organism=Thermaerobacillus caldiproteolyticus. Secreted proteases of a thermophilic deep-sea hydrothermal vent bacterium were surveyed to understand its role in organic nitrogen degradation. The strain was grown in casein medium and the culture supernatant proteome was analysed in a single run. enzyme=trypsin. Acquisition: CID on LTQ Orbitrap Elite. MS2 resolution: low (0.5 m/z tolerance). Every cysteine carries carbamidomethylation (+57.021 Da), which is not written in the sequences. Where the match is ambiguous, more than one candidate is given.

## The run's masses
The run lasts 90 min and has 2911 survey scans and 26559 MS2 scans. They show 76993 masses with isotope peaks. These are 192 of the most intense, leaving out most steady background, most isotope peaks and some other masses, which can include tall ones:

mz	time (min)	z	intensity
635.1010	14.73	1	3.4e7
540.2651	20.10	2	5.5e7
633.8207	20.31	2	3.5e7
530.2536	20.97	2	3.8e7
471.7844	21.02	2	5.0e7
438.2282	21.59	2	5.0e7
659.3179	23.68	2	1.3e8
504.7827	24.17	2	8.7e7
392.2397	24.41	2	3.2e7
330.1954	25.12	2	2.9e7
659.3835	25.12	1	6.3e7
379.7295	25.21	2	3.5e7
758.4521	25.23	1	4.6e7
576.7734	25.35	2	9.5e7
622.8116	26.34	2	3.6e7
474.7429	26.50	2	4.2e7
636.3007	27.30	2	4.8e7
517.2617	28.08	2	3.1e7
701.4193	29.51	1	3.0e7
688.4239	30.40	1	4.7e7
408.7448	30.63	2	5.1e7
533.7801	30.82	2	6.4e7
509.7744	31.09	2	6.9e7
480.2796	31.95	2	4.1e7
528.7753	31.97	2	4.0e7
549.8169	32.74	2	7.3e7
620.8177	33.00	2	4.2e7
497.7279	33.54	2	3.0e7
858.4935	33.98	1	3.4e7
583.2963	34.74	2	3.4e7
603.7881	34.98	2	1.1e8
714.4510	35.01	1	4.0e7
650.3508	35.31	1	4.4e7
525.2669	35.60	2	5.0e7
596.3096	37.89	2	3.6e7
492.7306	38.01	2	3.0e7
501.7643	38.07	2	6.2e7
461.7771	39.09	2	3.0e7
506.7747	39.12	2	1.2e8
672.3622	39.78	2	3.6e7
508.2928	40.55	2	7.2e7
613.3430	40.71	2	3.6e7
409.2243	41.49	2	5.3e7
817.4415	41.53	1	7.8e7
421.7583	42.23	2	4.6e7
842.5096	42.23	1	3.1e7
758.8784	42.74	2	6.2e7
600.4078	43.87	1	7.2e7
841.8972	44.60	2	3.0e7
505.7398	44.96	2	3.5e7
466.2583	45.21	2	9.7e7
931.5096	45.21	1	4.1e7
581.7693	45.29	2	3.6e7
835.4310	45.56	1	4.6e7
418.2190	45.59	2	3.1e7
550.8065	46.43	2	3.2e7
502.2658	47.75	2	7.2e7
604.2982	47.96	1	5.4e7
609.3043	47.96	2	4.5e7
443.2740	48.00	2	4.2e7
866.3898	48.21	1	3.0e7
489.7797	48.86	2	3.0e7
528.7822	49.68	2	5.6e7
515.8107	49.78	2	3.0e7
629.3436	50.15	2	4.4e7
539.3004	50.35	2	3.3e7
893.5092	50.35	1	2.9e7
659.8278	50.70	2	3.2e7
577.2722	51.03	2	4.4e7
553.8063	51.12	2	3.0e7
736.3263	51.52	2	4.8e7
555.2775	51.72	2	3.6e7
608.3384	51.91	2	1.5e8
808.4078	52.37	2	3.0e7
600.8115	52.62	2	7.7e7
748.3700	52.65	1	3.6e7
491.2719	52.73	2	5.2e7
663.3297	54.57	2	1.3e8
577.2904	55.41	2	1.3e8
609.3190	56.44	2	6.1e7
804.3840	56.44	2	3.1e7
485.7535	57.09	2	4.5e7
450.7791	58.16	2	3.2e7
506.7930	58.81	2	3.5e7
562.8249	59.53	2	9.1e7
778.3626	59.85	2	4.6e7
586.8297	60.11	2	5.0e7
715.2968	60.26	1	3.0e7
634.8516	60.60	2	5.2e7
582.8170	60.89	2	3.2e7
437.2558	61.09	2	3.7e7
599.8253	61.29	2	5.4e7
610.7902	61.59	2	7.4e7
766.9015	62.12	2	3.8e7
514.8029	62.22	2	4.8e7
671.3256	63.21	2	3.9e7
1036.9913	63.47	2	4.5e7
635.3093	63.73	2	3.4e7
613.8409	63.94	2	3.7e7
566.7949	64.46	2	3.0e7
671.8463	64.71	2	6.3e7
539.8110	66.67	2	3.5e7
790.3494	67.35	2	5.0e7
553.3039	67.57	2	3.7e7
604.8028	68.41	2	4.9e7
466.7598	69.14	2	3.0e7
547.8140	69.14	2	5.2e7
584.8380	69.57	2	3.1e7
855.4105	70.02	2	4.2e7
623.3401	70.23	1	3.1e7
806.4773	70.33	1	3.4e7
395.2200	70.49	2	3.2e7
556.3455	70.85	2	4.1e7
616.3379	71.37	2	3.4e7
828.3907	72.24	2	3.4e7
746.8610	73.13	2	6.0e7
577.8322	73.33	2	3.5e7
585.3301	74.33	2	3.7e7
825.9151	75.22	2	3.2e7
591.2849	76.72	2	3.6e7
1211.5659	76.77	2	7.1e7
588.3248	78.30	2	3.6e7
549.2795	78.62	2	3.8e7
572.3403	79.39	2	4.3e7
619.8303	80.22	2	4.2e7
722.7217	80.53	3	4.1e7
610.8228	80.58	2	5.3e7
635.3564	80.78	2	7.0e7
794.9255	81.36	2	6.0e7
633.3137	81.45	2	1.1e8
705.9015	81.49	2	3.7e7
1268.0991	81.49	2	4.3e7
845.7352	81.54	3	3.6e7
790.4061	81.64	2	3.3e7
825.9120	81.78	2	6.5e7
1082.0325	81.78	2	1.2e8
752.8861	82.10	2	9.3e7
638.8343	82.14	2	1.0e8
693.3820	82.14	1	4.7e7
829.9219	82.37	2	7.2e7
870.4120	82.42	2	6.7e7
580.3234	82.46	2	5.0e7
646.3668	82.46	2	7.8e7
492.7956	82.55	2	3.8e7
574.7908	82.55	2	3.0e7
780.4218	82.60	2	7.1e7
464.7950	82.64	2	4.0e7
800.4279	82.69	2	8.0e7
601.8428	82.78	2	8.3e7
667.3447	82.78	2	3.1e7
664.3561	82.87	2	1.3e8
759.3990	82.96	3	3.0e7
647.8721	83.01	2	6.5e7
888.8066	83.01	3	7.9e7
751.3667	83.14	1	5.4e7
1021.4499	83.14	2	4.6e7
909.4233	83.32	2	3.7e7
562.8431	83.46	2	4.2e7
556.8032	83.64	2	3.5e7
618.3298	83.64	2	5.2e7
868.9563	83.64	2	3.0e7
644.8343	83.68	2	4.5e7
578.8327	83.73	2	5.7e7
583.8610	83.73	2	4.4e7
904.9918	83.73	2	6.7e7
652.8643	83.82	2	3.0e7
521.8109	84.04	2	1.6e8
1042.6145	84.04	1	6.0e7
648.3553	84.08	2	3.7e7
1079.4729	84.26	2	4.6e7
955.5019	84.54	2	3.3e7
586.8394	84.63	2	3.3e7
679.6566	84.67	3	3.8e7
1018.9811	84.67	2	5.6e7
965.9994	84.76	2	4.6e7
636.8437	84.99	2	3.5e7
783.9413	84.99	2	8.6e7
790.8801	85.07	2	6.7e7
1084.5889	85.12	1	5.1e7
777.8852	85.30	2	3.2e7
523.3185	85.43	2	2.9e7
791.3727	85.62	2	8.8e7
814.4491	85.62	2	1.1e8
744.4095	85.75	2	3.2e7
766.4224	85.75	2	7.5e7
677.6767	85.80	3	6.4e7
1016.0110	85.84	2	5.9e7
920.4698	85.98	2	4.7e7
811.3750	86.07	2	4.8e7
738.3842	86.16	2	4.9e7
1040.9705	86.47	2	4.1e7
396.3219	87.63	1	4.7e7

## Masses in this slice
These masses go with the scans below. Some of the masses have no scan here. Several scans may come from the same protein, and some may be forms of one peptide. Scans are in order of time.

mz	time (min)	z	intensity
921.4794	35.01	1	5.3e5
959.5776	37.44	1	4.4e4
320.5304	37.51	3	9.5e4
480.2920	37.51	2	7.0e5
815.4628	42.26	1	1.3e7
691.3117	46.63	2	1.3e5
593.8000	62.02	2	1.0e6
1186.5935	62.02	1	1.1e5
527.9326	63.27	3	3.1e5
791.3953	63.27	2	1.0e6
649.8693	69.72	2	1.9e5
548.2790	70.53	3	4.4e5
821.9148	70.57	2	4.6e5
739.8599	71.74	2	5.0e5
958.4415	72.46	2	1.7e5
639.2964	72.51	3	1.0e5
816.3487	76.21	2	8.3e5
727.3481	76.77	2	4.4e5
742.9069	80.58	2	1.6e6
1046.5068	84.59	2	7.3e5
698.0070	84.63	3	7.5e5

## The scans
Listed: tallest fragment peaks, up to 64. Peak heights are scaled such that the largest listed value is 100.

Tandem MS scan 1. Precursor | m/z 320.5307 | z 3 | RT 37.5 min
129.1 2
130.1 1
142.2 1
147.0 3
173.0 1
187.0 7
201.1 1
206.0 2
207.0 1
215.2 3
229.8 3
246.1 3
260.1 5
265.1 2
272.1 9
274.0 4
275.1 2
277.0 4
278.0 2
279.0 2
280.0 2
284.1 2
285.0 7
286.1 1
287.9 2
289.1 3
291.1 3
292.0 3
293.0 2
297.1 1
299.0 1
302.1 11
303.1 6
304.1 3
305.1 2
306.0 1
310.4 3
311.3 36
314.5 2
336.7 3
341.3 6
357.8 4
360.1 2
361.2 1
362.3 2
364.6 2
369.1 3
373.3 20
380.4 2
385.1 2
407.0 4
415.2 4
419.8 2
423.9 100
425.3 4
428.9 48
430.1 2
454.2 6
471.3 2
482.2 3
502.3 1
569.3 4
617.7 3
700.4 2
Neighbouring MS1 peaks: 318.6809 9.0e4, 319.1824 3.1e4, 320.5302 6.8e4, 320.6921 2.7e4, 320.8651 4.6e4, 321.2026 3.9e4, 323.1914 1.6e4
Peptide candidates:
- LTKDELLK [0.99]
From: Enoyl-CoA hydratase/carnithine racemase (HNR31_002936, A0A7W0BYW6, Thermaerobacillus caldiproteolyticus)
Assignments:
* 260.1 = y2 +LK
* 373.3 = y3 +L
* 423.9 = y7(2+)
* 215.2 = b2 +LT
* 229.8 = b4(2+) +KD
* 129.1 = y1-18

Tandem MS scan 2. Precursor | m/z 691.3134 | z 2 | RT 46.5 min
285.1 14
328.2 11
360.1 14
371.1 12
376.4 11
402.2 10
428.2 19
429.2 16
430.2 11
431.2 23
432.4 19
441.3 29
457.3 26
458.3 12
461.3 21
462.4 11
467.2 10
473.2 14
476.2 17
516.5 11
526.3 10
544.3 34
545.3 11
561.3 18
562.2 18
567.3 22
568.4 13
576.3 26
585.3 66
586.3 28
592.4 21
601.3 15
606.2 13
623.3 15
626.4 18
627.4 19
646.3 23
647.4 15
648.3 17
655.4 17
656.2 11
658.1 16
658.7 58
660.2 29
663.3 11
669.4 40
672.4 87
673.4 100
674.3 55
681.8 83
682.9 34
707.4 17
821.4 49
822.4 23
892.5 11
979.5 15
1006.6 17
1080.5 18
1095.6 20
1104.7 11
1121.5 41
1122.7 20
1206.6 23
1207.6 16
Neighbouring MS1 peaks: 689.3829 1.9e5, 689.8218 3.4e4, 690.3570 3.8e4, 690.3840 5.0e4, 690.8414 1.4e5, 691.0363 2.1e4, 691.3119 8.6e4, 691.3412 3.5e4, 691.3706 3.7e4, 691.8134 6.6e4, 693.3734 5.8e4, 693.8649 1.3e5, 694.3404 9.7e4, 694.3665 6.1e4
Peptide candidates:
- FIDNANDMTNAR [0.99]
From: Ribonucleoside-diphosphate reductase alpha chain (HNR31_000197, A0A7W0BXC8, Thermaerobacillus caldiproteolyticus)
Assignments:
* 360.1 = y3 +NAR
* 461.3 = y4 +T
* 592.4 = y5 +M
* 707.4 = y6 +D
* 821.4 = y7 +N
* 892.5 = y8 +A
* 1006.6 = y9 +N
* 1121.5 = y10 +D
* 376.4 = b3 +FID
* 561.3 = b5 +NA
* 473.2 = b4-17
* 544.3 = b5-17
* 681.8 = prec-18(2+)
* 545.3 = b5-17 isotope
* 822.4 = y7 isotope
* 1122.7 = y10 isotope

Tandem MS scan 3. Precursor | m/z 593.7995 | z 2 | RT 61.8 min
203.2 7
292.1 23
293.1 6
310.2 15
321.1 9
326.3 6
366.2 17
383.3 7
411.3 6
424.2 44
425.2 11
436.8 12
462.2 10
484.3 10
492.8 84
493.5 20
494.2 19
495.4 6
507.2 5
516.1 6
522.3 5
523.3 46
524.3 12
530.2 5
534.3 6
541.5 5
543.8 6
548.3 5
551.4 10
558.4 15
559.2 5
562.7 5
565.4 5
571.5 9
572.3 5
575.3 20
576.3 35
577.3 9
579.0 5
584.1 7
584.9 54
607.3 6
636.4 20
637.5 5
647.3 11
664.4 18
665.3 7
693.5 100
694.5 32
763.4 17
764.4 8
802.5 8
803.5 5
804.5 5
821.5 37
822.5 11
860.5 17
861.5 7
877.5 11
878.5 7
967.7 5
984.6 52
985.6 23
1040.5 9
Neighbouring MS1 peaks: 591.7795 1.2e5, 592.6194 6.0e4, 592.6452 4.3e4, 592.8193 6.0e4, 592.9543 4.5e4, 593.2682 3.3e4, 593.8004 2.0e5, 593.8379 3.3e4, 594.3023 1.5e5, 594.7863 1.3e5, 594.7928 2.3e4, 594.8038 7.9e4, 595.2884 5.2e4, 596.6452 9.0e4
Peptide candidates:
- AMYQGIVNYK [0.99]
From: Ribonucleoside-diphosphate reductase alpha chain (HNR31_000197, A0A7W0BXC8, Thermaerobacillus caldiproteolyticus)
Assignments:
* 310.2 = y2 +YK
* 424.2 = y3 +N
* 523.3 = y4 +V
* 636.4 = y5 +I
* 693.5 = y6 +G
* 821.5 = y7 +Q
* 411.3 = y7(2+)
* 984.6 = y8 +Y
* 492.8 = y8(2+)
* 558.4 = y9(2+) +M
* 203.2 = b2 +AM
* 366.2 = b3 +Y
* 494.2 = b4 +Q
* 664.4 = b6 +GI
* 763.4 = b7 +V
* 877.5 = b8 +N
* 1040.5 = b9 +Y
* 804.5 = y7-17
* 534.3 = b5-17
* 647.3 = b6-17
* 860.5 = b8-17
* 584.9 = prec-18(2+)
* 425.2 = y3 isotope
* 495.4 = b4 isotope
* 524.3 = y4 isotope
* 637.5 = y5 isotope
* 665.3 = b6 isotope
* 694.5 = y6 isotope
* 764.4 = b7 isotope
* 822.5 = y7 isotope
* 861.5 = b8-17 isotope
* 878.5 = b8 isotope
* 985.6 = y8 isotope

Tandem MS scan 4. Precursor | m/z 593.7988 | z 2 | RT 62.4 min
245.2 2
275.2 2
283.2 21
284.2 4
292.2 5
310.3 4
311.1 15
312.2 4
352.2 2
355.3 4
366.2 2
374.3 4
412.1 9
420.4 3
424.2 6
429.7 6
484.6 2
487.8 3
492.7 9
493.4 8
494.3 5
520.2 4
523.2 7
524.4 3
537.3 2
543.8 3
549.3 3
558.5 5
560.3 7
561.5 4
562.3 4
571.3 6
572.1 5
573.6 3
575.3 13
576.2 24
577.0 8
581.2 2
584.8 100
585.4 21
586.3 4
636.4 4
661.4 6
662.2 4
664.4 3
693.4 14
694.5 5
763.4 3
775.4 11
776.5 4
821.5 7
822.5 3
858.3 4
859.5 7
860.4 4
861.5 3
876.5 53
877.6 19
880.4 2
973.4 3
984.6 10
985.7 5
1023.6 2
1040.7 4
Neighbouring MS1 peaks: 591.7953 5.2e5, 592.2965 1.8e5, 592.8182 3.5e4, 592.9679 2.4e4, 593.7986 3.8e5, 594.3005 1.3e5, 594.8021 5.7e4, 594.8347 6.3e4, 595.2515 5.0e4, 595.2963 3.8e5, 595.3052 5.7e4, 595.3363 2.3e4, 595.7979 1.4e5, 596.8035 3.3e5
The same precursor as scan 3. Recurring here: scan 3's b7, b9, y2, y3, y6, y7, y8 and y8(2+).
Peptide candidates:
- AMYQGIVNYK [0.99]
From: Ribonucleoside-diphosphate reductase alpha chain (HNR31_000197, A0A7W0BXC8, Thermaerobacillus caldiproteolyticus)
Assignments:
* 310.3 = y2 +YK
* 424.2 = y3 +N
* 693.4 = y6 +GIV
* 821.5 = y7 +Q
* 984.6 = y8 +Y
* 492.7 = y8(2+)
* 366.2 = b3 +AMY
* 664.4 = b6 +QGI
* 763.4 = b7 +V
* 1040.7 = b9 +NY
* 292.2 = y2-18
* 859.5 = b8-18
* 584.8 = prec-18(2+)
* 694.5 = y6 isotope
* 822.5 = y7 isotope
* 985.7 = y8 isotope

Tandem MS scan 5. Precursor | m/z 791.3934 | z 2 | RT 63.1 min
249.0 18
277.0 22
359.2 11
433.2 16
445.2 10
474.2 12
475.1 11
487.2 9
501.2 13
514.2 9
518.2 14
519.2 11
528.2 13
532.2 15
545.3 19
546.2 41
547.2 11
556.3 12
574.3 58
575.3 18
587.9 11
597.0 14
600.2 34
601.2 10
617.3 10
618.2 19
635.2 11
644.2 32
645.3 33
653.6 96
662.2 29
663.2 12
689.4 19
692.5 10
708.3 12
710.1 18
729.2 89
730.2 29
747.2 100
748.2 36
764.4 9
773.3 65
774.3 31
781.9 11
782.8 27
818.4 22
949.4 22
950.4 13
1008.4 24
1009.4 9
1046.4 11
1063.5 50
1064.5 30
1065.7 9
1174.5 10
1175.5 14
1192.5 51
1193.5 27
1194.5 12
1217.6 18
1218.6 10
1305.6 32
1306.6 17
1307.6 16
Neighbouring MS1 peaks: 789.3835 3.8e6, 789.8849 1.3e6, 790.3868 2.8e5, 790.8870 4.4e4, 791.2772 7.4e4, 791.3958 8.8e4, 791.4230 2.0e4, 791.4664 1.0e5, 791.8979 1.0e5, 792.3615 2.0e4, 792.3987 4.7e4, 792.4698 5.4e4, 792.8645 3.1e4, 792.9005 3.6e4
Peptide candidates:
- YLIENMEDEGIKK [0.99]
From: Ribonucleoside-diphosphate reductase alpha chain (HNR31_000197, A0A7W0BXC8, Thermaerobacillus caldiproteolyticus)
Assignments:
* 445.2 = y4
* 574.3 = y5 +E
* 689.4 = y6 +D
* 818.4 = y7 +E
* 949.4 = y8 +M
* 1063.5 = y9 +N
* 532.2 = y9(2+)
* 1192.5 = y10 +E
* 597.0 = y10(2+)
* 1305.6 = y11 +I
* 653.6 = y11(2+)
* 710.1 = y12(2+) +L
* 277.0 = b2 +YL
* 519.2 = b4 +IE
* 764.4 = b6 +NM
* 1008.4 = b8 +ED
* 556.3 = y5-18
* 1046.4 = y9-17
* 1174.5 = y10-18
* 1175.5 = y10-17
* 501.2 = b4-18
* 575.3 = y5 isotope
* 950.4 = y8 isotope
* 1009.4 = b8 isotope
* 1064.5 = y9 isotope
* 1193.5 = y10 isotope
* 1306.6 = y11 isotope

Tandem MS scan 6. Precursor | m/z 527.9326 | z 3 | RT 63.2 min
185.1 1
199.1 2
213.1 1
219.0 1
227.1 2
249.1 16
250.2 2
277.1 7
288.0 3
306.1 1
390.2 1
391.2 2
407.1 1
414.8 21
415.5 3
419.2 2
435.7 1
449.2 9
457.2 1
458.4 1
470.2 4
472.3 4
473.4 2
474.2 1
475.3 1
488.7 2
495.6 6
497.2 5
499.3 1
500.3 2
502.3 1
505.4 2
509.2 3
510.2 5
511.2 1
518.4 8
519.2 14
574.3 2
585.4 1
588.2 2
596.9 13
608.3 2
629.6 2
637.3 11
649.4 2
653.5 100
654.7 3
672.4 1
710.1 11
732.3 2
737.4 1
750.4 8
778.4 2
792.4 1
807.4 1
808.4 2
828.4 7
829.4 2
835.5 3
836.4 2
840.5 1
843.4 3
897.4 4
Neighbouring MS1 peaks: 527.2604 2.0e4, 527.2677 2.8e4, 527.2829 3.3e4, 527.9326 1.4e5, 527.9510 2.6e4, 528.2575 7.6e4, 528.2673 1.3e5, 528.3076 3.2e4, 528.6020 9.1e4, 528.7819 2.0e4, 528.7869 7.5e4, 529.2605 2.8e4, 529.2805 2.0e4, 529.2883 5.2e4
Same neutral mass as scan 5, at another charge and at about the same time. The peaks in common include scan 5's b2, b4, y5, y10(2+), y11(2+) and y12(2+).
Peptide candidates:
- YLIENMEDEGIKK [0.98]
From: Ribonucleoside-diphosphate reductase alpha chain (HNR31_000197, A0A7W0BXC8, Thermaerobacillus caldiproteolyticus)
Assignments:
* 574.3 = y5
* 596.9 = y10(2+)
* 653.5 = y11(2+) +I
* 710.1 = y12(2+) +L
* 277.1 = b2 +YL
* 519.2 = b4 +IE
* 249.1 = a2

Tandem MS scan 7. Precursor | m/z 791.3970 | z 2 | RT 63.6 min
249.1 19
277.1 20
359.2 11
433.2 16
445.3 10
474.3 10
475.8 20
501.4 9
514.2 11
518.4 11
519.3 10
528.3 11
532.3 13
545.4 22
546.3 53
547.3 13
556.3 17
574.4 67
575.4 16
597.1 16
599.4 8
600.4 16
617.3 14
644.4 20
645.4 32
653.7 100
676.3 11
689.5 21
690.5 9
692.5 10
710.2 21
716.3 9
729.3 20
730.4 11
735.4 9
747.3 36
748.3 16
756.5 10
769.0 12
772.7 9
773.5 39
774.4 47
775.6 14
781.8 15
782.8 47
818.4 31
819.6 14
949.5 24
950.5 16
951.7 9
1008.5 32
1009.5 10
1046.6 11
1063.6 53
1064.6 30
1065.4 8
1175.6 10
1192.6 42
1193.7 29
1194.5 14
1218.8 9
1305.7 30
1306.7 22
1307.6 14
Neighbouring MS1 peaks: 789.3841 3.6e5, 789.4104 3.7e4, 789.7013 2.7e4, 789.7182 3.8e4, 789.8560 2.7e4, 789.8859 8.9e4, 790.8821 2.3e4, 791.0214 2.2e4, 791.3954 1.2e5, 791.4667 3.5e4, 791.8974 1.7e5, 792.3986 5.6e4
The same neutral mass as scan 6, in a different charge state and at about the same time. Shared peaks include that scan's b2, y5, y10(2+), y11(2+) and y12(2+).
Peptide candidates:
- YLIENMEDEGIKK [0.99]
From: Ribonucleoside-diphosphate reductase alpha chain (HNR31_000197, A0A7W0BXC8, Thermaerobacillus caldiproteolyticus)
Assignments:
* 445.3 = y4
* 574.4 = y5 +E
* 689.5 = y6 +D
* 818.4 = y7 +E
* 949.5 = y8 +M
* 1063.6 = y9 +N
* 532.3 = y9(2+)
* 1192.6 = y10 +E
* 597.1 = y10(2+)
* 1305.7 = y11 +I
* 653.7 = y11(2+)
* 710.2 = y12(2+) +L
* 277.1 = b2 +YL
* 1008.5 = b8
* 1046.6 = y9-17
* 1175.6 = y10-17
* 501.4 = b4-18
* 782.8 = prec-18(2+)
* 575.4 = y5 isotope
* 690.5 = y6 isotope
* 819.6 = y7 isotope
* 950.5 = y8 isotope
* 1009.5 = b8 isotope
* 1064.6 = y9 isotope
* 1193.7 = y10 isotope
* 1306.7 = y11 isotope

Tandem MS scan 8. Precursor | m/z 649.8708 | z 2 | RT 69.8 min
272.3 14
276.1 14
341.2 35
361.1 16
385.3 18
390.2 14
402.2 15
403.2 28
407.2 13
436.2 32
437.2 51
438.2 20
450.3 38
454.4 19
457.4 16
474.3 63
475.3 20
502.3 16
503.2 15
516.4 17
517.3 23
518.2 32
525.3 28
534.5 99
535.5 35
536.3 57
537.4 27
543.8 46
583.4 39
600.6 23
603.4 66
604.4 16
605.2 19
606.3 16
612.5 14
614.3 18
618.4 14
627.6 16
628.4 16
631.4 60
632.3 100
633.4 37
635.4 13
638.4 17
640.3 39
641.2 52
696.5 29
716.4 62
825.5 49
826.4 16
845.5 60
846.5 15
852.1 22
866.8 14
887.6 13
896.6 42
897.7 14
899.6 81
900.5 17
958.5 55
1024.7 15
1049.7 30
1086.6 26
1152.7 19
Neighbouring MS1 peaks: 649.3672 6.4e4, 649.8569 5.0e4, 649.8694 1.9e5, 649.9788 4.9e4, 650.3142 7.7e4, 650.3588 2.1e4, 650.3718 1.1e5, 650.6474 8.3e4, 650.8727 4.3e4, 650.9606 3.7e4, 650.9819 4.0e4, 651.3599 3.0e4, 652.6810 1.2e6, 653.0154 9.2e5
Peptide candidates:
- VLQLEIEAQQK [0.99]
From: Enoyl-CoA hydratase/carnithine racemase (HNR31_002936, A0A7W0BYW6, Thermaerobacillus caldiproteolyticus)
Assignments:
* 403.2 = y3 +QQK
* 474.3 = y4 +A
* 603.4 = y5 +E
* 716.4 = y6 +I
* 845.5 = y7 +E
* 958.5 = y8 +L
* 1086.6 = y9 +Q
* 543.8 = y9(2+)
* 600.6 = y10(2+) +L
* 341.2 = b3 +VLQ
* 454.4 = b4 +L
* 583.4 = b5 +E
* 696.5 = b6 +I
* 825.5 = b7 +E
* 896.6 = b8 +A
* 1024.7 = b9 +Q
* 1152.7 = b10 +Q
* 385.3 = y3-18
* 436.2 = b4-18
* 641.2 = prec-18(2+)
* 475.3 = y4 isotope
* 604.4 = y5 isotope
* 826.4 = b7 isotope
* 846.5 = y7 isotope
* 897.7 = b8 isotope

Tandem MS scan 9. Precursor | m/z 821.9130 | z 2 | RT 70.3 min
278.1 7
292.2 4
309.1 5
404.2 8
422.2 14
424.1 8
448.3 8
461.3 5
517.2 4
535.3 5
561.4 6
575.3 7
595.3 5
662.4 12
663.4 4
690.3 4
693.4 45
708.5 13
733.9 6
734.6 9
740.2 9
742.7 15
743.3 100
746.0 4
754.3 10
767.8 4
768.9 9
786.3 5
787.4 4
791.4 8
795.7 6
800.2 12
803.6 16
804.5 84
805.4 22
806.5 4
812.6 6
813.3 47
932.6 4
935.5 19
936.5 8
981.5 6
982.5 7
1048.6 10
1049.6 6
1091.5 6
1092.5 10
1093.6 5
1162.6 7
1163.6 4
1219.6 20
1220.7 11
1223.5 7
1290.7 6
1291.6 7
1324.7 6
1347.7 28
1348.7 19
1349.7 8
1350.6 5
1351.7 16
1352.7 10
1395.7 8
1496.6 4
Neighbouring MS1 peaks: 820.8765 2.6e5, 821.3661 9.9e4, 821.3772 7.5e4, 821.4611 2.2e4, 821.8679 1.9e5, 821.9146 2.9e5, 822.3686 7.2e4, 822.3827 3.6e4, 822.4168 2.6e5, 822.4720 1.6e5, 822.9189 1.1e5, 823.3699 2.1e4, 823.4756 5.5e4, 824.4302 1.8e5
Peptide candidates:
- TGHGAGNLICTLEATK [0.99]
From: Tripeptide aminopeptidase (HNR31_000117, A0A7V9Z3L8, Thermaerobacillus caldiproteolyticus)
Assignments:
* 448.3 = y4
* 561.4 = y5 +L
* 662.4 = y6 +T
* 935.5 = y8 +IC
* 1048.6 = y9 +L
* 1162.6 = y10 +N
* 1219.6 = y11 +G
* 1290.7 = y12 +A
* 1347.7 = y13 +G
* 743.3 = y14(2+) +H
* 424.1 = b5
* 595.3 = b7 +GN
* 708.5 = b8 +L
* 981.5 = b10 +IC
* 1324.7 = b13 +TLE
* 1395.7 = b14 +A
* 1496.6 = b15 +T
* 733.9 = y14-18(2+)
* 278.1 = b3-18
* 690.3 = b8-18
* 803.6 = b9-18
* 804.5 = b9-17 or y7-18
* 813.3 = prec-18(2+)
* 663.4 = y6 isotope
* 936.5 = y8 isotope
* 1049.6 = y9 isotope
* 1163.6 = y10 isotope
* 1220.7 = y11 isotope
* 1348.7 = y13 isotope

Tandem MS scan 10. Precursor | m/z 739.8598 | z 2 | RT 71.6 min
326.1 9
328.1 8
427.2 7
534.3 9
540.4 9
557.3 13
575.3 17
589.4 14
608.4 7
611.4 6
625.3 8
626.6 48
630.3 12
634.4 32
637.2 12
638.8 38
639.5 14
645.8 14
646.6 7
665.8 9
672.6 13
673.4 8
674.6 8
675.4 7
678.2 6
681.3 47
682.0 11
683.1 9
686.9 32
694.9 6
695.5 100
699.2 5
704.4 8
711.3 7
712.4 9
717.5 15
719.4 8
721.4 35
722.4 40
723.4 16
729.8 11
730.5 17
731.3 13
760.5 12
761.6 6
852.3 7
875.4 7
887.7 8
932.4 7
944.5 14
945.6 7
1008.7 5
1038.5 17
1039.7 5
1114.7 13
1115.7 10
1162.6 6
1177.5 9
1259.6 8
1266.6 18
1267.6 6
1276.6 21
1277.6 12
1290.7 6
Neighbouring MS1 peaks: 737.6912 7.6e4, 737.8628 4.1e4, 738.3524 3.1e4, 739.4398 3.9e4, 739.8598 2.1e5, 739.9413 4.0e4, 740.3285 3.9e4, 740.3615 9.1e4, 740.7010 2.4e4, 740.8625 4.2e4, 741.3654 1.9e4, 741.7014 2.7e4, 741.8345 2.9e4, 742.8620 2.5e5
Peptide candidates:
- LVDIYRGDDDNLA [0.99]
From: Signal recognition particle receptor FtsY (ftsY, A0A7V9Z4T6, Thermaerobacillus caldiproteolyticus)
Assignments:
* 719.4 = y7
* 875.4 = y8 +R
* 1038.5 = y9 +Y
* 1266.6 = y11 +DI
* 328.1 = b3 +LVD
* 760.5 = b6 +IYR
* 932.4 = b8 +GD
* 1162.6 = b10 +DD
* 1276.6 = b11 +N
* 638.8 = b11(2+)
* 695.5 = b12(2+) +L
* 1259.6 = b11-17
* 761.6 = b6 isotope
* 1039.7 = y9 isotope
* 1267.6 = y11 isotope
* 1277.6 = b11 isotope

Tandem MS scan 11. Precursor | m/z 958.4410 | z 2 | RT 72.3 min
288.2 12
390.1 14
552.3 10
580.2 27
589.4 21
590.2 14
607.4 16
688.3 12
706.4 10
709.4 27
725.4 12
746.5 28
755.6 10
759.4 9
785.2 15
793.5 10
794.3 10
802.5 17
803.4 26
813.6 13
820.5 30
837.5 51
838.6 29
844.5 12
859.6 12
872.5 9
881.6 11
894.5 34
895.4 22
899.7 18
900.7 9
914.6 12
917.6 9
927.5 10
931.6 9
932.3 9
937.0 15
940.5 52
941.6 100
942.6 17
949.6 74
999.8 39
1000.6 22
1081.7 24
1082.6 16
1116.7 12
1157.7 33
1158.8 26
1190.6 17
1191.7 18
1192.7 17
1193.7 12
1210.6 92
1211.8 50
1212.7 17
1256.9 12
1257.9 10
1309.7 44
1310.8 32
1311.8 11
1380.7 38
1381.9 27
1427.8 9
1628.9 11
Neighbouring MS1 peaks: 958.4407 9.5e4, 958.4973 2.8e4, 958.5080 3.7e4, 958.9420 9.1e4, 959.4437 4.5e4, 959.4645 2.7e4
Peptide candidates:
- EFMQAVEEDKEYELR [0.99]
From: Ribonucleoside-diphosphate reductase alpha chain (HNR31_000197, A0A7W0BXC8, Thermaerobacillus caldiproteolyticus)
Assignments:
* 288.2 = y2 +LR
* 580.2 = y4 +YE
* 709.4 = y5 +E
* 837.5 = y6 +K
* 1081.7 = y8 +ED
* 1210.6 = y9 +E
* 1309.7 = y10 +V
* 1380.7 = y11 +A
* 820.5 = y13(2+) +MQ
* 607.4 = b5
* 706.4 = b6 +V
* 589.4 = b5-18
* 688.3 = b6-18
* 1190.6 = b10-17
* 949.6 = prec-18(2+)
* 838.6 = y6 isotope
* 1082.6 = y8 isotope
* 1211.8 = y9 isotope
* 1310.8 = y10 isotope

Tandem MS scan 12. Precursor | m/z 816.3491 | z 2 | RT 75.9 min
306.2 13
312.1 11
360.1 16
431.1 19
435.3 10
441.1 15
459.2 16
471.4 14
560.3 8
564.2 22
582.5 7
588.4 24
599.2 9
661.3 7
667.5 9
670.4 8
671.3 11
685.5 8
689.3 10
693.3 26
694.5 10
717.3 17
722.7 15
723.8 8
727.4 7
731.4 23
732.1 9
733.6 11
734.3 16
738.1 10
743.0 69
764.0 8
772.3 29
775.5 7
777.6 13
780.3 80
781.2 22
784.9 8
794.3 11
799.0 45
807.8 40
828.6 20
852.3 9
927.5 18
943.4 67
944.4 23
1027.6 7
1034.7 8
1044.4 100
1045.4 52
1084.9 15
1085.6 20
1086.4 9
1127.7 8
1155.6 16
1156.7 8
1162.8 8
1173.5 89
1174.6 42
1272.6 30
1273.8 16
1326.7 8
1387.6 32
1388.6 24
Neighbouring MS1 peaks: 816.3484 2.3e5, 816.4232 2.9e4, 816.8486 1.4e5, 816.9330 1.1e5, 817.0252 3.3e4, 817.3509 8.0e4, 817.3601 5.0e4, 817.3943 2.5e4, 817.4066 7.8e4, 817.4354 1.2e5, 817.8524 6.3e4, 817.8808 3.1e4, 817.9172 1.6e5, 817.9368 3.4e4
Peptide candidates:
- FPDVETYSEEEMR [0.99]
From: Ribonucleoside-diphosphate reductase alpha chain (HNR31_000197, A0A7W0BXC8, Thermaerobacillus caldiproteolyticus)
Assignments:
* 306.2 = y2 +MR
* 435.3 = y3 +E
* 564.2 = y4 +E
* 693.3 = y5 +E
* 780.3 = y6 +S
* 943.4 = y7 +Y
* 1044.4 = y8 +T
* 1173.5 = y9 +E
* 1272.6 = y10 +V
* 1387.6 = y11 +D
* 743.0 = y12(2+) +P
* 360.1 = b3 +FPD
* 459.2 = b4 +V
* 588.4 = b5 +E
* 689.3 = b6 +T
* 852.3 = b7 +Y
* 441.1 = b4-18
* 671.3 = b6-18
* 560.3 = a5
* 661.3 = a6
* 807.8 = prec-18(2+)
* 781.2 = y6 isotope
* 944.4 = y7 isotope
* 1045.4 = y8 isotope
* 1174.6 = y9 isotope
* 1273.8 = y10 isotope
* 1388.6 = y11 isotope

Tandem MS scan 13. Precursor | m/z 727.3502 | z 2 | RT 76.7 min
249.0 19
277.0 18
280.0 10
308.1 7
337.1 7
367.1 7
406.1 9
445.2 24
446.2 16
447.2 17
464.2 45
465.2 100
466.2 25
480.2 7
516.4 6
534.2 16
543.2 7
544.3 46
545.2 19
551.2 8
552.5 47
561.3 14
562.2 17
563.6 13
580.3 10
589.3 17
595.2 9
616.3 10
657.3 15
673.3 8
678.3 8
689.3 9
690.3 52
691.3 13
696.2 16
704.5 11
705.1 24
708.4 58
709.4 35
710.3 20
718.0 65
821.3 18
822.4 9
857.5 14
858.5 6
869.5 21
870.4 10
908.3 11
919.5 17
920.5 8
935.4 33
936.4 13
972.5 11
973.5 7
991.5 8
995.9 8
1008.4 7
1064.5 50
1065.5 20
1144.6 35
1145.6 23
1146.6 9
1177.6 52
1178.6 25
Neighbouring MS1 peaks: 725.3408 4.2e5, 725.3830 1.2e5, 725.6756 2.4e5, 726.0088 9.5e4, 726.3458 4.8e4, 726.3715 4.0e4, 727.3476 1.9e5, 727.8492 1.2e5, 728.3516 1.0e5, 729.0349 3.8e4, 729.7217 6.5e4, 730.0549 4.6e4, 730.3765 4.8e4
Against scan 5, the neutral mass is about 128.09 Da lighter. The peaks in common include that scan's b2 and b8. Shifted by that mass: that scan's y6 to 561.3 (y5 here), y7 to 690.3 (y6 here), y8 to 821.3 (y7 here), y9 to 935.4 (y8 here), y10 to 1064.5 (y9 here).
Peptide candidates:
- YLIENMEDEGIK [0.98]
From: Ribonucleoside-diphosphate reductase alpha chain (HNR31_000197, A0A7W0BXC8, Thermaerobacillus caldiproteolyticus)
Assignments:
* 561.3 = y5
* 690.3 = y6 +E
* 821.3 = y7 +M
* 935.4 = y8 +N
* 1064.5 = y9 +E
* 1177.6 = y10 +I
* 589.3 = y10(2+)
* 277.0 = b2 +YL
* 1008.4 = b8
* 543.2 = y5-18
* 544.3 = y5-17
* 673.3 = y6-17
* 616.3 = b5-17
* 991.5 = b8-17
* 718.0 = prec-18(2+)
* 545.2 = y5-17 isotope
* 691.3 = y6 isotope
* 822.4 = y7 isotope
* 936.4 = y8 isotope
* 1065.5 = y9 isotope
* 1178.6 = y10 isotope

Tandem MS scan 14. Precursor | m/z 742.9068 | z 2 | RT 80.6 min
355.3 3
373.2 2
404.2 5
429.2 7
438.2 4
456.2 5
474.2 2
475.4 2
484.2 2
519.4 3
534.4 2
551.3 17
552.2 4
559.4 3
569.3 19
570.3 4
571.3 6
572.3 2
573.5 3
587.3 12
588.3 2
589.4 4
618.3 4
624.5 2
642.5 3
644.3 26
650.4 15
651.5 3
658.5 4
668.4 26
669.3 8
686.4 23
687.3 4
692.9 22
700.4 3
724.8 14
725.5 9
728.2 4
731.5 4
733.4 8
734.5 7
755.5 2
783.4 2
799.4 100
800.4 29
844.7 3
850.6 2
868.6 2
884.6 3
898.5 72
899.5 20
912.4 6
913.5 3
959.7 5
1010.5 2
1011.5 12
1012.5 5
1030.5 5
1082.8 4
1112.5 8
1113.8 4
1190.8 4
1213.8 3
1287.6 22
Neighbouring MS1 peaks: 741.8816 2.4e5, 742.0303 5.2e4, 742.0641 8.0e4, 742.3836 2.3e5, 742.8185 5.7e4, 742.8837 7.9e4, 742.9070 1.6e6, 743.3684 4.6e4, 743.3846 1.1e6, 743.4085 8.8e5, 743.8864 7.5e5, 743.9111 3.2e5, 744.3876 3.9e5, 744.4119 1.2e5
Peptide candidates:
- TGLTTIVPINGGGER [0.99]
From: Global transcriptional regulator CodY (codY, A0A7W0BZD2, Thermaerobacillus caldiproteolyticus)
Assignments:
* 799.4 = y8
* 898.5 = y9 +V
* 1011.5 = y10 +I
* 1112.5 = y11 +T
* 1213.8 = y12 +T
* 373.2 = b4
* 474.2 = b5 +T
* 587.3 = b6 +I
* 686.4 = b7 +V
* 783.4 = b8 +P
* 1010.5 = b10 +IN
* 571.3 = y6-18
* 355.3 = b4-18
* 456.2 = b5-18
* 569.3 = b6-18
* 668.4 = b7-18
* 559.4 = a6
* 588.3 = b6 isotope
* 669.3 = b7-18 isotope
* 687.3 = b7 isotope
* 800.4 = y8 isotope
* 899.5 = y9 isotope
* 1012.5 = y10 isotope

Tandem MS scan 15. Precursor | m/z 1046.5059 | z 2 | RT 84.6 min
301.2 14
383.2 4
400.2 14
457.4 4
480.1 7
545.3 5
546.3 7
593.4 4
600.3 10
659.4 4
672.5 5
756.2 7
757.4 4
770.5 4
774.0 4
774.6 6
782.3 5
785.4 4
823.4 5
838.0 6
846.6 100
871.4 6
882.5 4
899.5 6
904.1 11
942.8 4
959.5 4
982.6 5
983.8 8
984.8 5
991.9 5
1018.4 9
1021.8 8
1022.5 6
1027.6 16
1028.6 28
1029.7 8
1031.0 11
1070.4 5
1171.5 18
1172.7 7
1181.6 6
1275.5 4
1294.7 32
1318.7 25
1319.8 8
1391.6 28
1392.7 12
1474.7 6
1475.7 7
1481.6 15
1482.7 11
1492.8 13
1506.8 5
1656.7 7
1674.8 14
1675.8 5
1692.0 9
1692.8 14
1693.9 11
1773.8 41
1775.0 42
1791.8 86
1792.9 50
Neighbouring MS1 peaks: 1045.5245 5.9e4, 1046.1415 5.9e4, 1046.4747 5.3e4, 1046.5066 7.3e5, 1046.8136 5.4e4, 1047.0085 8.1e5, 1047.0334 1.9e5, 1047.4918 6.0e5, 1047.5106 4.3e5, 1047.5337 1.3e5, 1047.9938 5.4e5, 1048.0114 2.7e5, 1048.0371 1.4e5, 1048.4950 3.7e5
Peptide candidates:
- EGVDPIYFTSHMDTVVPGK [0.99]
From: Tripeptide aminopeptidase (HNR31_000117, A0A7V9Z3L8, Thermaerobacillus caldiproteolyticus)
Assignments:
* 301.2 = y3 +PGK
* 400.2 = y4 +V
* 600.3 = y6 +TV
* 983.8 = y9 +HMD
* 1070.4 = y10 +S
* 1171.5 = y11 +T
* 1318.7 = y12 +F
* 1481.6 = y13 +Y
* 1692.0 = y15 +PI
* 904.1 = y16(2+) +D
* 774.6 = b7
* 1022.5 = b9 +FT
* 1492.8 = b13
* 1692.8 = b15 +TV
* 1791.8 = b16 +V
* 480.1 = b5-18
* 593.4 = b6-18
* 756.2 = b7-18
* 1474.7 = b13-18
* 1773.8 = b16-18
* 846.6 = y8 or y15(2+)
* 1674.8 = b15-18 or y15-17
* 984.8 = y9 isotope
* 1172.7 = y11 isotope
* 1319.8 = y12 isotope
* 1482.7 = y13 isotope
* 1693.9 = b15 isotope
* 1792.9 = b16 isotope

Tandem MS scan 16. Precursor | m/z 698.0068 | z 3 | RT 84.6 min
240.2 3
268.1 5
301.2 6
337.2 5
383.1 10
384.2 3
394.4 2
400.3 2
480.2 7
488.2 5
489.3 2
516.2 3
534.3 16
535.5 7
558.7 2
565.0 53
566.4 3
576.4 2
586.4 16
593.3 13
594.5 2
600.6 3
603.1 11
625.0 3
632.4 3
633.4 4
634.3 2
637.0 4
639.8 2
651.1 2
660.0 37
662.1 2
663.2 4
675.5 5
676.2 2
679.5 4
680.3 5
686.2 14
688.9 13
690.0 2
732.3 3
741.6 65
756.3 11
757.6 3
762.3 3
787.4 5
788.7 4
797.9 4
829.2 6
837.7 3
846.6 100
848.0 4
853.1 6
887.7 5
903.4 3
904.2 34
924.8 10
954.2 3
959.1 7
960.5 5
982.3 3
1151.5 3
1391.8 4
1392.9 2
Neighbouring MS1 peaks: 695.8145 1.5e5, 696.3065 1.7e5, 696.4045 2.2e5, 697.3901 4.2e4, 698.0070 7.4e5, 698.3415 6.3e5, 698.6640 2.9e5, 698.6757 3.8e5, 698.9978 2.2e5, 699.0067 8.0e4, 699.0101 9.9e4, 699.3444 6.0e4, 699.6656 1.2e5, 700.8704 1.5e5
The same neutral mass as scan 15, at another charge and at about the same time. Recurring here: that scan's y3, y4 and y16(2+).
Peptide candidates:
- EGVDPIYFTSHMDTVVPGK [0.99]
From: Tripeptide aminopeptidase (HNR31_000117, A0A7V9Z3L8, Thermaerobacillus caldiproteolyticus)
Assignments:
* 301.2 = y3 +PGK
* 400.3 = y4 +V
* 586.4 = y11(2+)
* 660.0 = y12(2+) +F
* 741.6 = y13(2+) +Y
* 565.0 = y15(3+) +PI
* 904.2 = y16(2+) +D
* 603.1 = y16(3+)
* 982.3 = y18(2+) +GV
* 268.1 = b3-18
* 480.2 = b5-18
* 593.3 = b6-18
* 756.3 = b7-18
* 903.4 = b8-18
* 383.1 = b4-18 or y4-17
* 846.6 = y15(2+) or y8

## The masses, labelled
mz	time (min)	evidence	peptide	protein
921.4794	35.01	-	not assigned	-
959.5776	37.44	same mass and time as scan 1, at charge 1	LTKDELLK	Enoyl-CoA hydratase/carnithine racemase (A0A7W0BYW6)
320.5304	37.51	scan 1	LTKDELLK	Enoyl-CoA hydratase/carnithine racemase (A0A7W0BYW6)
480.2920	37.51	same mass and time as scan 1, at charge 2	LTKDELLK	Enoyl-CoA hydratase/carnithine racemase (A0A7W0BYW6)
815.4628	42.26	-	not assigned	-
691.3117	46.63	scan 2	FIDNANDMTNAR	Ribonucleoside-diphosphate reductase alpha chain (A0A7W0BXC8)
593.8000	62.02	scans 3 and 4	AMYQGIVNYK	Ribonucleoside-diphosphate reductase alpha chain (A0A7W0BXC8)
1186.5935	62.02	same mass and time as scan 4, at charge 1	AMYQGIVNYK	Ribonucleoside-diphosphate reductase alpha chain (A0A7W0BXC8)
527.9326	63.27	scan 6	YLIENMEDEGIKK	Ribonucleoside-diphosphate reductase alpha chain (A0A7W0BXC8)
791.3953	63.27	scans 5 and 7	YLIENMEDEGIKK	Ribonucleoside-diphosphate reductase alpha chain (A0A7W0BXC8)
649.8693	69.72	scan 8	VLQLEIEAQQK	Enoyl-CoA hydratase/carnithine racemase (A0A7W0BYW6)
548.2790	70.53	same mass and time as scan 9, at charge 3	TGHGAGNLICTLEATK	Tripeptide aminopeptidase (A0A7V9Z3L8)
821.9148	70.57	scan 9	TGHGAGNLICTLEATK	Tripeptide aminopeptidase (A0A7V9Z3L8)
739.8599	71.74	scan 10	LVDIYRGDDDNLA	ftsY
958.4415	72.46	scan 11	EFMQAVEEDKEYELR	Ribonucleoside-diphosphate reductase alpha chain (A0A7W0BXC8)
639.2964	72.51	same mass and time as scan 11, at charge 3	EFMQAVEEDKEYELR	Ribonucleoside-diphosphate reductase alpha chain (A0A7W0BXC8)
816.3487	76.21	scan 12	FPDVETYSEEEMR	Ribonucleoside-diphosphate reductase alpha chain (A0A7W0BXC8)
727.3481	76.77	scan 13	YLIENMEDEGIK	Ribonucleoside-diphosphate reductase alpha chain (A0A7W0BXC8)
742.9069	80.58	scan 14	TGLTTIVPINGGGER	codY
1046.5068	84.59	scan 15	EGVDPIYFTSHMDTVVPGK	Tripeptide aminopeptidase (A0A7V9Z3L8)
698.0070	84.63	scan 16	EGVDPIYFTSHMDTVVPGK	Tripeptide aminopeptidase (A0A7V9Z3L8)

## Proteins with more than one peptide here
- Scans 1 and 8: 2 peptides of Enoyl-CoA hydratase/carnithine racemase (HNR31_002936, A0A7W0BYW6, Thermaerobacillus caldiproteolyticus). These scans cover residues 211-229 of its 254 residues.
- Scans 2, 3, 4, 5, 6, 7, 11, 12 and 13: 6 peptides of Ribonucleoside-diphosphate reductase alpha chain (HNR31_000197, A0A7W0BXC8, Thermaerobacillus caldiproteolyticus). These scans cover residues 32-44, 61-70, 116-143 and 194-205 of its 219 residues.
- Scans 9, 15 and 16: 2 peptides of Tripeptide aminopeptidase (HNR31_000117, A0A7V9Z3L8, Thermaerobacillus caldiproteolyticus). These scans cover residues 51-85 of its 372 residues.